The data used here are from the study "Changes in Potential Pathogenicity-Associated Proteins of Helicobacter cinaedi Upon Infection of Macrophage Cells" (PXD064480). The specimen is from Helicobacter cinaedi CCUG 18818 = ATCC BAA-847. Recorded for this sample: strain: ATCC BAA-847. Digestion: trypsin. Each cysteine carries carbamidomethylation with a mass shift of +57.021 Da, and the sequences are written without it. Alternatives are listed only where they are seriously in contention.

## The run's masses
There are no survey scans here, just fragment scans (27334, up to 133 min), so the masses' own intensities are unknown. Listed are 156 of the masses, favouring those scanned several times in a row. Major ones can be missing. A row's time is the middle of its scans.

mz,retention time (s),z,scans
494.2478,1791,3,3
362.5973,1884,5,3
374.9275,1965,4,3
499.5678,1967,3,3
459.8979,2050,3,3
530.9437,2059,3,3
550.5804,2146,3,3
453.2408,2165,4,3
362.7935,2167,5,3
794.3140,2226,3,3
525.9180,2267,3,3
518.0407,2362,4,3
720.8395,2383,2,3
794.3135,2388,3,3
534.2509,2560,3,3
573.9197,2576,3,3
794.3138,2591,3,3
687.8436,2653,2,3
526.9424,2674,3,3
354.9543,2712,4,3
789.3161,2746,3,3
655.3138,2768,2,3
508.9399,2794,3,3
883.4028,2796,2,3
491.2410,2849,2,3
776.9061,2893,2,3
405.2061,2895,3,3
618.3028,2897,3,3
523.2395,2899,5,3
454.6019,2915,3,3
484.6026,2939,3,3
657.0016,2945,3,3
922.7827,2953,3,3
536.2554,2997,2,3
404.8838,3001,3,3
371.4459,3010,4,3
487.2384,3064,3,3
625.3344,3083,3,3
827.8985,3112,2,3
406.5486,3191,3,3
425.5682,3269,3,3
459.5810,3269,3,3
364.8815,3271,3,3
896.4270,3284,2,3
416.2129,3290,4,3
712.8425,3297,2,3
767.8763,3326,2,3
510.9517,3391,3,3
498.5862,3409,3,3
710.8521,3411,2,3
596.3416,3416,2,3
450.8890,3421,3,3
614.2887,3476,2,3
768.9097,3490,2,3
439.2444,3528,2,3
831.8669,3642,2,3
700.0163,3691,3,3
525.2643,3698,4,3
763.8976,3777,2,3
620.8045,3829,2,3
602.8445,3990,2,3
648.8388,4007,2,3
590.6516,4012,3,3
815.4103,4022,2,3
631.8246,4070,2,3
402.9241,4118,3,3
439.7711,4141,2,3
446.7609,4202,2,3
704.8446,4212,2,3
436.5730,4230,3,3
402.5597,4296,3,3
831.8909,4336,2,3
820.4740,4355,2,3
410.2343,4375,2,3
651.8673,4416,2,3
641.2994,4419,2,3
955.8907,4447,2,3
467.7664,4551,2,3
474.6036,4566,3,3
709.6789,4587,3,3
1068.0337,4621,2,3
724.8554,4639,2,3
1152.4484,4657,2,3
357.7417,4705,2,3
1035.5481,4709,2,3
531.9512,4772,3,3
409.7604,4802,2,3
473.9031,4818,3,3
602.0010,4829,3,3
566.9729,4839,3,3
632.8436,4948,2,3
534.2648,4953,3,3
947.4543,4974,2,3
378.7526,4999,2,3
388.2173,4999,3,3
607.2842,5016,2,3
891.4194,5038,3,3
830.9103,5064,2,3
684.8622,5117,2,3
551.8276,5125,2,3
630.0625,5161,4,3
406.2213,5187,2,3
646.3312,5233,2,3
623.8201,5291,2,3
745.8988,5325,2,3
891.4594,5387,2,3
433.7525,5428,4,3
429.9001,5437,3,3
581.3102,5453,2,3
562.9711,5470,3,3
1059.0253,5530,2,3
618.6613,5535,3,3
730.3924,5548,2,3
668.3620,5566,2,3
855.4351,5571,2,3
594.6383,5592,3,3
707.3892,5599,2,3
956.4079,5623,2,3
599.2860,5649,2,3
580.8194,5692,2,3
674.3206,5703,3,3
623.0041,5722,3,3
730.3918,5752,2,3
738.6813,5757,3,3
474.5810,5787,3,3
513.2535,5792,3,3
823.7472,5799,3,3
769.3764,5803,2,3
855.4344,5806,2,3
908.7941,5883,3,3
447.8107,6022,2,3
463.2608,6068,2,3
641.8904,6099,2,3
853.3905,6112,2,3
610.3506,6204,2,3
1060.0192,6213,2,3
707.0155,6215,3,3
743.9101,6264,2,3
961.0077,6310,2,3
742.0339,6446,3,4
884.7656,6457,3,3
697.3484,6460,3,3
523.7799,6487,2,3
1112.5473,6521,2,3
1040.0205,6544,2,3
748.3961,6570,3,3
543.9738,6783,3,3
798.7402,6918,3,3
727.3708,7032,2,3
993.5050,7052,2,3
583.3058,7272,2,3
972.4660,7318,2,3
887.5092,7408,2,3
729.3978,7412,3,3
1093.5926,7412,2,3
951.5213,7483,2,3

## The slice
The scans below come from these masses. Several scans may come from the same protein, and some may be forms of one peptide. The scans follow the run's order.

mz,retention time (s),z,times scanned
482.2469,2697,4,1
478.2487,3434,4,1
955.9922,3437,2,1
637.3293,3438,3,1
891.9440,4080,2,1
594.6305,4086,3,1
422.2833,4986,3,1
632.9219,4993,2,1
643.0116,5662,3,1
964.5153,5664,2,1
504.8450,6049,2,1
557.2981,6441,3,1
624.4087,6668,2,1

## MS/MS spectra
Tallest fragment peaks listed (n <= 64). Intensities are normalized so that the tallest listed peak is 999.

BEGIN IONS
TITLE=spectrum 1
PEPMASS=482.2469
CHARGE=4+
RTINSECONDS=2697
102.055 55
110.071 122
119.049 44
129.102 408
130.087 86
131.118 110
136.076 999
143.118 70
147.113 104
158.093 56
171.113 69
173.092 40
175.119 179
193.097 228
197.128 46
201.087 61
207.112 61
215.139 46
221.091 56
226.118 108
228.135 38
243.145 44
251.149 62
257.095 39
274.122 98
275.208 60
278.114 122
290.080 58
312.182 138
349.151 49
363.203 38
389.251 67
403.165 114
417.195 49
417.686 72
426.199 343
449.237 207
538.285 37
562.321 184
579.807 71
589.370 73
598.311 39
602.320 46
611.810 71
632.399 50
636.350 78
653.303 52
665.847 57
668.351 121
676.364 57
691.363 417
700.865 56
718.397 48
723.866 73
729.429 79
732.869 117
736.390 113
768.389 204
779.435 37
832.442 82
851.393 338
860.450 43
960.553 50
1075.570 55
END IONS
Peak annotations:
102.055: imm E
129.102: y1-H2O
130.087: y1-NH3
136.076: imm Y
143.118: a2
147.113: y1
171.113: b2
197.128: y5^3
228.135: b3
275.208: y2
278.114: internal GGY
349.151: internal GGYA
389.251: y3
538.285: y9^2
579.807: y10-CH4SO^2
589.370: y5
611.810: y10^2
636.350: y11-CH4SO^2
668.351: y11^2
718.397: y6
723.866: y12-H2O^2
732.869: y12^2
736.390: y13-CH4SO^2
768.389: y13^2
832.442: y7
851.393: b8
960.553: y8
1075.570: y9
Sequence: IGGYAEIM(+15.99)DKNESLNKK (99%)

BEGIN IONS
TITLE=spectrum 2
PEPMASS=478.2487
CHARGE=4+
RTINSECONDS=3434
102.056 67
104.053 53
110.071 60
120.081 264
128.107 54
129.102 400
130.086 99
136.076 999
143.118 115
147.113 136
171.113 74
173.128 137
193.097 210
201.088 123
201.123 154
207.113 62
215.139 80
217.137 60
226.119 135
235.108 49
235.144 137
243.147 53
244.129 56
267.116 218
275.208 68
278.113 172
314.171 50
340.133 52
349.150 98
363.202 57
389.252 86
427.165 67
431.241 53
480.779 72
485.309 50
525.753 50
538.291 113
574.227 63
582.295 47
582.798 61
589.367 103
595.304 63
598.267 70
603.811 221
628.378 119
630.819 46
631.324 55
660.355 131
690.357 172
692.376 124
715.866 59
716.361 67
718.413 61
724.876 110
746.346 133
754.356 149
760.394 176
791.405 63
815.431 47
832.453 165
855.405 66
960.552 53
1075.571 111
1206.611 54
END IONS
Against scan 1, the neutral mass is about 15.99 Da lighter. The peaks in common include that scan's y2, y3, y5, y6, y7, y8, y9 and y9^2. Shifted by that mass, divided by the ion's charge: scan 1's y10^2 to 603.811, y11^2 to 660.355, y12^2 to 724.876, y13^2 to 760.394.
Peak annotations:
102.056: imm E
104.053: imm M
129.102: y1-H2O
130.086: y1-NH3
136.076: imm Y
143.118: a2
147.113: y1
171.113: b2
173.128: internal SL-CO
201.088: internal AE
201.123: internal SL
207.113: internal YA-CO
235.108: internal YA
243.147: internal KN
244.129: internal DK
275.208: y2
278.113: internal GGY
314.171: internal AEI
349.150: internal GGYA
389.252: y3
480.779: y8^2
485.309: y4-NH3
538.291: y9^2
589.367: y5
595.304: y10-NH3^2
603.811: y10^2
660.355: y11^2
715.866: y12-H2O^2
716.361: y12-NH3^2
718.413: y6
724.876: y12^2
760.394: y13^2
815.431: y7-NH3
832.453: y7
960.552: y8
1075.571: y9
1206.611: y10
Sequence: IGGYAEIMDKNESLNKK (99%)

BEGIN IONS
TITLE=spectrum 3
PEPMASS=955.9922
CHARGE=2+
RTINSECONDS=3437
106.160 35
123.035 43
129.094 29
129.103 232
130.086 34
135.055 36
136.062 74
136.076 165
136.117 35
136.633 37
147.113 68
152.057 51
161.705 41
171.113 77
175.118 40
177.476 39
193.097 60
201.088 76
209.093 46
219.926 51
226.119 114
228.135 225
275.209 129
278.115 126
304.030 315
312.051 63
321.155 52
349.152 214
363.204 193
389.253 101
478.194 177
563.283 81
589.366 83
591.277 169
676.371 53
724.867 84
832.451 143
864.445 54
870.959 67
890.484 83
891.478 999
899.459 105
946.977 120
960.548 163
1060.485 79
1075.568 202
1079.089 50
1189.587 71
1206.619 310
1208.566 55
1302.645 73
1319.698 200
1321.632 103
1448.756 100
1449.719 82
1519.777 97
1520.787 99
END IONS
Peak annotations:
129.103: y1-H2O
130.086: y1-NH3
136.076: imm Y
147.113: y1
171.113: b2
228.135: b3
275.209: y2
278.115: internal GGY
349.152: internal GGYA
389.253: y3
563.283: a6
589.366: y5
591.277: b6
724.867: y12^2
832.451: y7
946.977: prec-NH3^2
960.548: y8
1075.568: y9
1189.587: y10-NH3
1206.619: y10
1319.698: y11
1448.756: y12
1519.777: y13
1520.787: y13 M+1
Sequence: IGGYAEIMDKNESLNKK with an M+1 precursor (99%)

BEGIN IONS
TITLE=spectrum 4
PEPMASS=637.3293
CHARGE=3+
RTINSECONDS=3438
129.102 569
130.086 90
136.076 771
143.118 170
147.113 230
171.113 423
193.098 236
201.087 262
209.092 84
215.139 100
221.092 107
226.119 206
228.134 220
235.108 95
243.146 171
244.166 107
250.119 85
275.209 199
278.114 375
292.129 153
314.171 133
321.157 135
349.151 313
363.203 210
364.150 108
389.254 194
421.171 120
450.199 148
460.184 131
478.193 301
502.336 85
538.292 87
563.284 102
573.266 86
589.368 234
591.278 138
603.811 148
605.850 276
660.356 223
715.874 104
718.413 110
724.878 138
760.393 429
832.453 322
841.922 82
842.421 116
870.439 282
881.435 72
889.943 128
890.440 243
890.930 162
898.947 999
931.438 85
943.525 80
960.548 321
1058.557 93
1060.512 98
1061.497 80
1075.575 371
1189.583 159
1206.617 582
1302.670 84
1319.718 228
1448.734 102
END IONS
The same neutral mass as scan 2, at another charge and at about the same time. Recurring here: scan 2's y8, y9, y9^2, y10, y10^2, y11^2, y12^2 and y13^2.
Peak annotations:
129.102: y1-H2O
130.086: y1-NH3
136.076: imm Y
143.118: a2
147.113: y1
171.113: b2
193.098: internal GY-CO
201.087: internal AE
221.092: internal GY
228.134: b3
235.108: internal YA
243.146: internal KN
275.209: y2
278.114: internal GGY
292.129: internal GYA
314.171: internal AEI
349.151: internal GGYA
364.150: internal YAE
389.254: y3
421.171: internal GYAE
502.336: y4
538.292: y9^2
563.284: a6
573.266: b6-H2O
589.368: y5
591.278: b6
603.811: y10^2
660.356: y11^2
715.874: y12-H2O^2
718.413: y6
724.878: y12^2
760.393: y13^2
832.453: y7
841.922: y14^2
842.421: y14^2 M+1
870.439: y15^2
889.943: y16-H2O^2
890.440: y16-NH3^2
898.947: y16^2
943.525: y8-NH3
960.548: y8
1058.557: y9-NH3
1060.512: b10-H2O
1061.497: b10-NH3
1075.575: y9
1189.583: y10-NH3
1206.617: y10
1302.670: y11-NH3
1448.734: y12
Sequence: IGGYAEIMDKNESLNKK (99%)

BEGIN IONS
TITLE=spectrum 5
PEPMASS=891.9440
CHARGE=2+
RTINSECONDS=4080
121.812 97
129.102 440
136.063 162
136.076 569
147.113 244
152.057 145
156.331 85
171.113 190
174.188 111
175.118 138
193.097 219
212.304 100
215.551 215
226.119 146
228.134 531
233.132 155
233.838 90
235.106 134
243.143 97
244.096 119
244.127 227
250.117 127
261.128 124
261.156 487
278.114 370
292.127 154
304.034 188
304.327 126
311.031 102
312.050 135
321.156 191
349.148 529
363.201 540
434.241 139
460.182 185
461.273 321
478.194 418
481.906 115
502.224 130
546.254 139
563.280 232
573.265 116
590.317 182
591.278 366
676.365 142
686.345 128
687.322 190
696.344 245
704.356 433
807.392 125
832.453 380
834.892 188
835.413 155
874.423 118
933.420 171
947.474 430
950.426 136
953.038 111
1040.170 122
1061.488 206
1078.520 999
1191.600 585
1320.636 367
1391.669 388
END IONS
Peak annotations:
129.102: y1-H2O
136.076: imm Y
147.113: y1
171.113: b2
228.134: b3
235.106: internal YA
243.143: y2-H2O
244.127: y2-NH3
261.156: y2
278.114: internal GGY
292.127: internal GYA
349.148: internal GGYA
461.273: y4
563.280: a6
573.265: b6-H2O
590.317: y5
591.278: b6
676.365: a7
686.345: b7-H2O
687.322: y6-NH3
696.344: y12^2
704.356: b7
832.453: y7
834.892: y15^2
835.413: b8
947.474: y8
950.426: b9
1061.488: b10-NH3
1078.520: b10
1191.600: y10
1320.636: y11
1391.669: y12
Sequence: IGGYAEIMDKNESLNK with an M+1 precursor (99%)

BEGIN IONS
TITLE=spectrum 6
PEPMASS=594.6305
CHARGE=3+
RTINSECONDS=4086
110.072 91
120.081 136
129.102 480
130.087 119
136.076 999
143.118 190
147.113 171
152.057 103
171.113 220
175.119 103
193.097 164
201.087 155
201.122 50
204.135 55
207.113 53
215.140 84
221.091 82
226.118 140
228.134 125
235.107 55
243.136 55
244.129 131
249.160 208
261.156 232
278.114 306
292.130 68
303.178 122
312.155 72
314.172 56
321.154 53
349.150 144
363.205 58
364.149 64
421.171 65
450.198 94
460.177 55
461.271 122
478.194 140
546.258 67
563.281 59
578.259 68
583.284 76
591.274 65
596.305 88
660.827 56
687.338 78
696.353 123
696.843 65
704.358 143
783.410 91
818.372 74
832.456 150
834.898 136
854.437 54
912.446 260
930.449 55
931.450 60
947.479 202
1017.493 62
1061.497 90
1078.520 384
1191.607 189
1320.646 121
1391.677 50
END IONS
Compared with scan 2, the neutral mass is about 128.10 Da lighter. Recurring here: that scan's b2 and y1. Shifted by that mass, divided by the ion's charge: scan 2's y3 to 261.156 (y2 here), y5 to 461.271 (y4 here), y8 to 832.456 (y7 here), y9 to 947.479 (y8 here), y11^2 to 596.305 (y10^2 here).
Peak annotations:
129.102: y1-H2O
130.087: y1-NH3
136.076: imm Y
143.118: a2
147.113: y1
171.113: b2
193.097: internal GY-CO
201.087: internal AE
201.122: internal SL
207.113: internal YA-CO
215.140: internal EI-CO
221.091: internal GY
228.134: b3
235.107: internal YA
243.136: internal EI
244.129: y2-NH3
261.156: y2
278.114: internal GGY
292.130: internal GYA
314.172: internal AEI
349.150: internal GGYA
364.149: internal YAE
421.171: internal GYAE
461.271: y4
563.281: a6
591.274: b6
596.305: y10^2
660.827: y11^2
704.358: b7
832.456: y7
834.898: y15^2
930.449: y8-NH3
931.450: y8-NH3 M+1
947.479: y8
1061.497: b10-NH3
1078.520: b10
1191.607: y10
1320.646: y11
1391.677: y12
Sequence: IGGYAEIMDKNESLNK (99%)

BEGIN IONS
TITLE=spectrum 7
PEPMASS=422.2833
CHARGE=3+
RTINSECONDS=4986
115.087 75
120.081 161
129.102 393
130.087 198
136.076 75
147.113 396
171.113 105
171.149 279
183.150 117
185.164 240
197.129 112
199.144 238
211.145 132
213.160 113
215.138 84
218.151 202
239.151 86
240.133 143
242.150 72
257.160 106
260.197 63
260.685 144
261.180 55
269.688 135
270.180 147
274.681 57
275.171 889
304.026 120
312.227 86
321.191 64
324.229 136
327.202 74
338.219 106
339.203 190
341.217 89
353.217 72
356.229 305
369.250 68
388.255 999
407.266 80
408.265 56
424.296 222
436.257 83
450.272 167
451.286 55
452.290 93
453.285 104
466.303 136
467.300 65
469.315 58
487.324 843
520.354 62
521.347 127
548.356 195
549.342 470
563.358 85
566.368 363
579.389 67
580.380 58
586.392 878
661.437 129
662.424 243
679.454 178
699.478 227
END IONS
Peak annotations:
120.081: b2-H2O^2
129.102: y1-H2O
130.087: y1-NH3
147.113: y1
171.113: internal IG
171.149: internal VV-CO
183.150: internal PL-CO
185.164: internal IV-CO
197.129: internal VP
199.144: internal VV
211.145: internal PL
213.160: internal IV
218.151: y2
239.151: b2-H2O
240.133: b2-NH3
242.150: internal IGA
257.160: b2
270.180: internal VIG
274.681: b5-H2O^2
275.171: y3
312.227: internal IVV
324.229: internal PLI
338.219: b3-H2O
339.203: b3-NH3
341.217: internal VIGA
356.229: b3
369.250: internal VVIG
388.255: y4
436.257: b4-NH3
453.285: b4
487.324: y5
548.356: b5-H2O
549.342: b5-NH3
566.368: b5
586.392: y6
661.437: b6-H2O
662.424: b6-NH3
679.454: b6
699.478: y7
Sequence: QKVPLIVVIGAK (99%)

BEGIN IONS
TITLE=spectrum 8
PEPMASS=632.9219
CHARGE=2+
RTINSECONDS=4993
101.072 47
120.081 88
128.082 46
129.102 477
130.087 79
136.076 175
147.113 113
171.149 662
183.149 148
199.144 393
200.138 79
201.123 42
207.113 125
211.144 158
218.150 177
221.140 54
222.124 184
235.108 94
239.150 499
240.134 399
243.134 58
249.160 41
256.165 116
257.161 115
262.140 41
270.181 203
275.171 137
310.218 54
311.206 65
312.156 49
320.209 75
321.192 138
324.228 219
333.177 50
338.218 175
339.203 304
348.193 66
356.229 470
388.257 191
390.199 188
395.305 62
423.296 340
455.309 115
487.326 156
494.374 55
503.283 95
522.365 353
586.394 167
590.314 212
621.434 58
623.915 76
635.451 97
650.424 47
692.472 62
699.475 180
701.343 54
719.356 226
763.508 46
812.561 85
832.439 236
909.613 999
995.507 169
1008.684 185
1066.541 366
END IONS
The same neutral mass as scan 7, at another charge and at about the same time. The peaks in common include scan 7's b3, y1, y2, y3, y4, y5, y6 and y7.
Peak annotations:
101.072: a1
129.102: y1-H2O
130.087: y1-NH3
147.113: y1
183.149: internal PL-CO
200.138: y2-H2O
201.123: y2-NH3
211.144: internal PL
218.150: y2
239.150: b2-H2O
240.134: b2-NH3
257.161: b2
275.171: y3
324.228: internal PLI
338.218: b3-H2O
339.203: b3-NH3
356.229: b3
388.257: y4
423.296: internal VPLI
455.309: y9^2
487.326: y5
522.365: internal PLIVV
586.394: y6
623.915: prec-H2O^2
635.451: internal PLIVVI
699.475: y7
812.561: y8
909.613: y9
1008.684: y10
Sequence: QKVPLIVVIGAK (99%)
Likely interfering peptide: VVAYLESIGDAK [z=2] - b2 199.144, b3 270.181, y3 333.177, y4 390.199, y5 503.283, y6 590.314, y7 719.356, y8 832.439, y9 995.507, y10 1066.541

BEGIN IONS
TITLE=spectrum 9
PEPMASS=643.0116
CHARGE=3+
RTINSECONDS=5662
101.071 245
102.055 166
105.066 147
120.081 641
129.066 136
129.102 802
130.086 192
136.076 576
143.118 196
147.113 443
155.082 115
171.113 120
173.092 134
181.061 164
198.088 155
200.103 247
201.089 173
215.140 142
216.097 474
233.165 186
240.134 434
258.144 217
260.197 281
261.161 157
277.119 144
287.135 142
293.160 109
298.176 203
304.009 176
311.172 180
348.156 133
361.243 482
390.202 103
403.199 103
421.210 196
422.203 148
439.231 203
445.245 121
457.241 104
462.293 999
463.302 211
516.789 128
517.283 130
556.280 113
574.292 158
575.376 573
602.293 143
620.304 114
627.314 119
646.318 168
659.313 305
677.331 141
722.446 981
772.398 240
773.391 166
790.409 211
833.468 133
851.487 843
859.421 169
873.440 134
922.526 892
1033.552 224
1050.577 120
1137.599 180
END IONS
Peak annotations:
101.071: imm Q
102.055: a1
120.081: imm F
129.102: y1-H2O
130.086: y1-NH3
136.076: imm Y
143.118: internal GL-CO
147.113: y1
171.113: internal GL
173.092: internal AE-CO
198.088: internal SQ-H2O
200.103: internal AQ
201.089: internal AE
215.140: internal IT
216.097: internal SQ
233.165: internal FI-CO
240.134: b2-H2O
258.144: b2
260.197: y2
261.161: internal FI
277.119: internal EF
287.135: internal SQA
311.172: b3-H2O
348.156: internal AEF
361.243: y3
390.202: internal EFI
421.210: internal YGLS
457.241: b4
462.293: y4
516.789: y9-H2O^2
517.283: y9-NH3^2
575.376: y5
602.293: b5-H2O
620.304: b5
659.313: b6-H2O
677.331: b6
722.446: y6
772.398: b7-H2O
773.391: b7-NH3
790.409: b7
851.487: y7
922.526: y8
1033.552: y9-NH3
1050.577: y9
Sequence: EKAQYGLSQAEFITTLK (99%)

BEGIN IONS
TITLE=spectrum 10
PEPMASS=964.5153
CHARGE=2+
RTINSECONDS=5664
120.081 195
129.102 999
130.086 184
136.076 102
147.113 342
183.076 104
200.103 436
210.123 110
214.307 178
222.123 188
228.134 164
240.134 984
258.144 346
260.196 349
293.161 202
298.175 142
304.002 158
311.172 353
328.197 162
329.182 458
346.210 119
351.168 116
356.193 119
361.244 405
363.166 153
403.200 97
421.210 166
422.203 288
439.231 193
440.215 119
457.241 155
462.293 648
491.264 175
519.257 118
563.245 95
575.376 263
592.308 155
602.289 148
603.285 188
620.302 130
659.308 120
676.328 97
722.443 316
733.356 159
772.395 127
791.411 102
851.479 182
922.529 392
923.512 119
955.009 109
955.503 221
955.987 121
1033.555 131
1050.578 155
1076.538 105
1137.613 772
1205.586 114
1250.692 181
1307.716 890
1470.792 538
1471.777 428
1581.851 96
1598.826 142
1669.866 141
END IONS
Peak annotations:
120.081: imm F
129.102: y1-H2O
130.086: y1-NH3
136.076: imm Y
147.113: y1
200.103: internal AQ
240.134: b2-H2O
258.144: b2
260.196: y2
311.172: b3-H2O
328.197: internal KAQ
329.182: b3
361.244: y3
363.166: internal AQY
421.210: internal YGLS
439.231: b8^2
440.215: b4-NH3
457.241: b4
462.293: y4
491.264: internal KAQY
575.376: y5
592.308: a5
602.289: b5-H2O
603.285: b11^2
620.302: b5
659.308: b6-H2O
722.443: y6
733.356: b13^2
772.395: b7-H2O
791.411: y14-NH3^2
851.479: y7
922.529: y8
955.009: prec-H2O^2
955.503: prec-NH3^2
1033.555: y9-NH3
1050.578: y9
1076.538: b10
1137.613: y10
1205.586: b11
1250.692: y11
1307.716: y12
1470.792: y13
1598.826: y14
1669.866: y15
Sequence: EKAQYGLSQAEFITTLK with an M+1 precursor (99%)

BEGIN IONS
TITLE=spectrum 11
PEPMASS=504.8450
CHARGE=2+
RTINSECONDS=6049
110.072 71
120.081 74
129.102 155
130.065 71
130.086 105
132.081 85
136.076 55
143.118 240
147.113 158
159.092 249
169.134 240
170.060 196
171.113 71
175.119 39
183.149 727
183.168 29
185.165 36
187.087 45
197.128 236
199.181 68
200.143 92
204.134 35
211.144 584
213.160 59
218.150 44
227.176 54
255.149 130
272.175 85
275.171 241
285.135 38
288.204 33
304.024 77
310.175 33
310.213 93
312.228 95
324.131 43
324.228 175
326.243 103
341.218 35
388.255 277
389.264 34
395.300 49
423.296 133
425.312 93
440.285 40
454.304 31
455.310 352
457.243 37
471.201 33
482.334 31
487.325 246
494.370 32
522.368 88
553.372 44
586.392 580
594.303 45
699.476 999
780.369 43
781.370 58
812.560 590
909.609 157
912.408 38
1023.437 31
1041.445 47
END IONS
Compared with scan 7, this peptide measures about 256.15 Da lighter. Recurring here: scan 7's y1, y2, y3, y4, y5, y6 and y7. Shifted by that mass: that scan's b4 to 197.128 (b2 here), b5 to 310.213 (b3 here), b6 to 423.296 (b4 here).
Peak annotations:
129.102: y1-H2O
130.086: y1-NH3
143.118: internal IG-CO
147.113: y1
169.134: a2
171.113: internal IG
183.149: internal PL-CO
185.165: internal IV-CO
197.128: b2
199.181: internal LI-CO
211.144: internal PL
213.160: internal IV
218.150: y2
227.176: internal LI
275.171: y3
310.213: b3
312.228: internal IVV
324.228: internal PLI
326.243: internal LIV
341.218: internal VIGA
388.255: y4
395.300: a4
423.296: b4
425.312: internal LIVV
455.310: y9^2
487.325: y5
494.370: a5
522.368: b5
586.392: y6
699.476: y7
812.560: y8
909.609: y9
Sequence: VPLIVVIGAK (99%)

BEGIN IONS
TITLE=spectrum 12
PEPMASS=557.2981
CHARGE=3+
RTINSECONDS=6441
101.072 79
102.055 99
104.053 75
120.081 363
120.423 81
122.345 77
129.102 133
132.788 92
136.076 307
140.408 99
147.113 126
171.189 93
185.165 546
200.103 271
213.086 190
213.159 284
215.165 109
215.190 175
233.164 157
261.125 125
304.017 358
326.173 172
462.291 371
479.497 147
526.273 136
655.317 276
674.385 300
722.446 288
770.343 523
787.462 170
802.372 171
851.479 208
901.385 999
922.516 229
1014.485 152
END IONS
Relative to scan 9, this peptide measures about 257.14 Da lighter. Shared peaks include that scan's y1, y4, y6, y7 and y8. Moved by the same mass: scan 9's b4 to 200.103 (b2 here).
Peak annotations:
101.072: imm Q
102.055: imm E
120.081: imm F
129.102: y1-H2O
136.076: imm Y
147.113: y1
200.103: b2
462.291: y4
722.446: y6
802.372: b8-NH3
851.479: y7
922.516: y8
Sequence: AQYGLSQAEFITTLK (90%)

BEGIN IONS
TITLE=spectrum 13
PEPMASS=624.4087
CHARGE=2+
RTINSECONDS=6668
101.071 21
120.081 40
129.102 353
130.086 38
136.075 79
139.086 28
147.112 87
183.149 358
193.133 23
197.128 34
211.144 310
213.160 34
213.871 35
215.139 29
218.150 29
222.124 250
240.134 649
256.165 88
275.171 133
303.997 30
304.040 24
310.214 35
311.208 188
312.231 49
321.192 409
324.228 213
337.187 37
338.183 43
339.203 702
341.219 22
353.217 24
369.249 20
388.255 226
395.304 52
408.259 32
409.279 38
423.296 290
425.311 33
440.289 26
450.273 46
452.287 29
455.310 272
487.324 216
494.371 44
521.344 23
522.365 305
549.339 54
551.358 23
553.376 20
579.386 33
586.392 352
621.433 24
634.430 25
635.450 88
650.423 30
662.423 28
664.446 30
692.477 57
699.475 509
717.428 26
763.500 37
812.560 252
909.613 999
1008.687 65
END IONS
Relative to scan 7, this peptide measures about 17.03 Da lighter. Shared peaks include that scan's y1, y2, y3, y4, y5, y6 and y7. Shifted by that mass: that scan's b2 to 240.134, b3 to 339.203, b5 to 549.339, b6 to 662.423.
Peak annotations:
101.071: imm Q
129.102: y1-H2O
130.086: y1-NH3
147.112: y1
183.149: internal PL-CO
197.128: internal VP
211.144: internal PL
213.160: internal IV
218.150: y2
222.124: b2-H2O
240.134: b2
275.171: y3
310.214: internal VPL
311.208: a3
321.192: b3-H2O
324.228: internal PLI
339.203: b3
341.219: internal VIGA
369.249: internal VVIG
388.255: y4
423.296: internal VPLI
425.311: internal LIVV
455.310: y9^2
487.324: y5
521.344: a5
522.365: internal PLIVV
549.339: b5
551.358: b11^2
586.392: y6
634.430: a6
635.450: internal PLIVVI
662.423: b6
699.475: y7
812.560: y8
909.613: y9
1008.687: y10
Sequence: (-17.03)-QKVPLIVVIGAK (99%)

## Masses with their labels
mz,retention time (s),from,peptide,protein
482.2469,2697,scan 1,IGGYAEIM(+15.99)DKNESLNKK,thrS
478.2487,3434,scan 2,IGGYAEIMDKNESLNKK,thrS
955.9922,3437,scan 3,IGGYAEIMDKNESLNKK with an M+1 precursor,thrS
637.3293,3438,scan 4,IGGYAEIMDKNESLNKK,thrS
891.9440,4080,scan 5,IGGYAEIMDKNESLNK with an M+1 precursor,thrS
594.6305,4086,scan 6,IGGYAEIMDKNESLNK,thrS
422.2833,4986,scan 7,QKVPLIVVIGAK,thrS
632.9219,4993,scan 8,QKVPLIVVIGAK,thrS
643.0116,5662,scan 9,EKAQYGLSQAEFITTLK,thrS
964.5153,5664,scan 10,EKAQYGLSQAEFITTLK with an M+1 precursor,thrS
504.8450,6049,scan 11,VPLIVVIGAK,thrS
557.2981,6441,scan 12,AQYGLSQAEFITTLK,thrS
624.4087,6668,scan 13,(-17.03)-QKVPLIVVIGAK,thrS

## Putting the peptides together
- Scans 1, 2, 3, 4, 5, 6, 7, 8, 9, 10, 11, 12 and 13: 6 peptides of Threonine--tRNA ligase (thrS, A0AAI8QHB7). These scans cover residues 531-547, 554-565 and 579-595 of its 603 residues.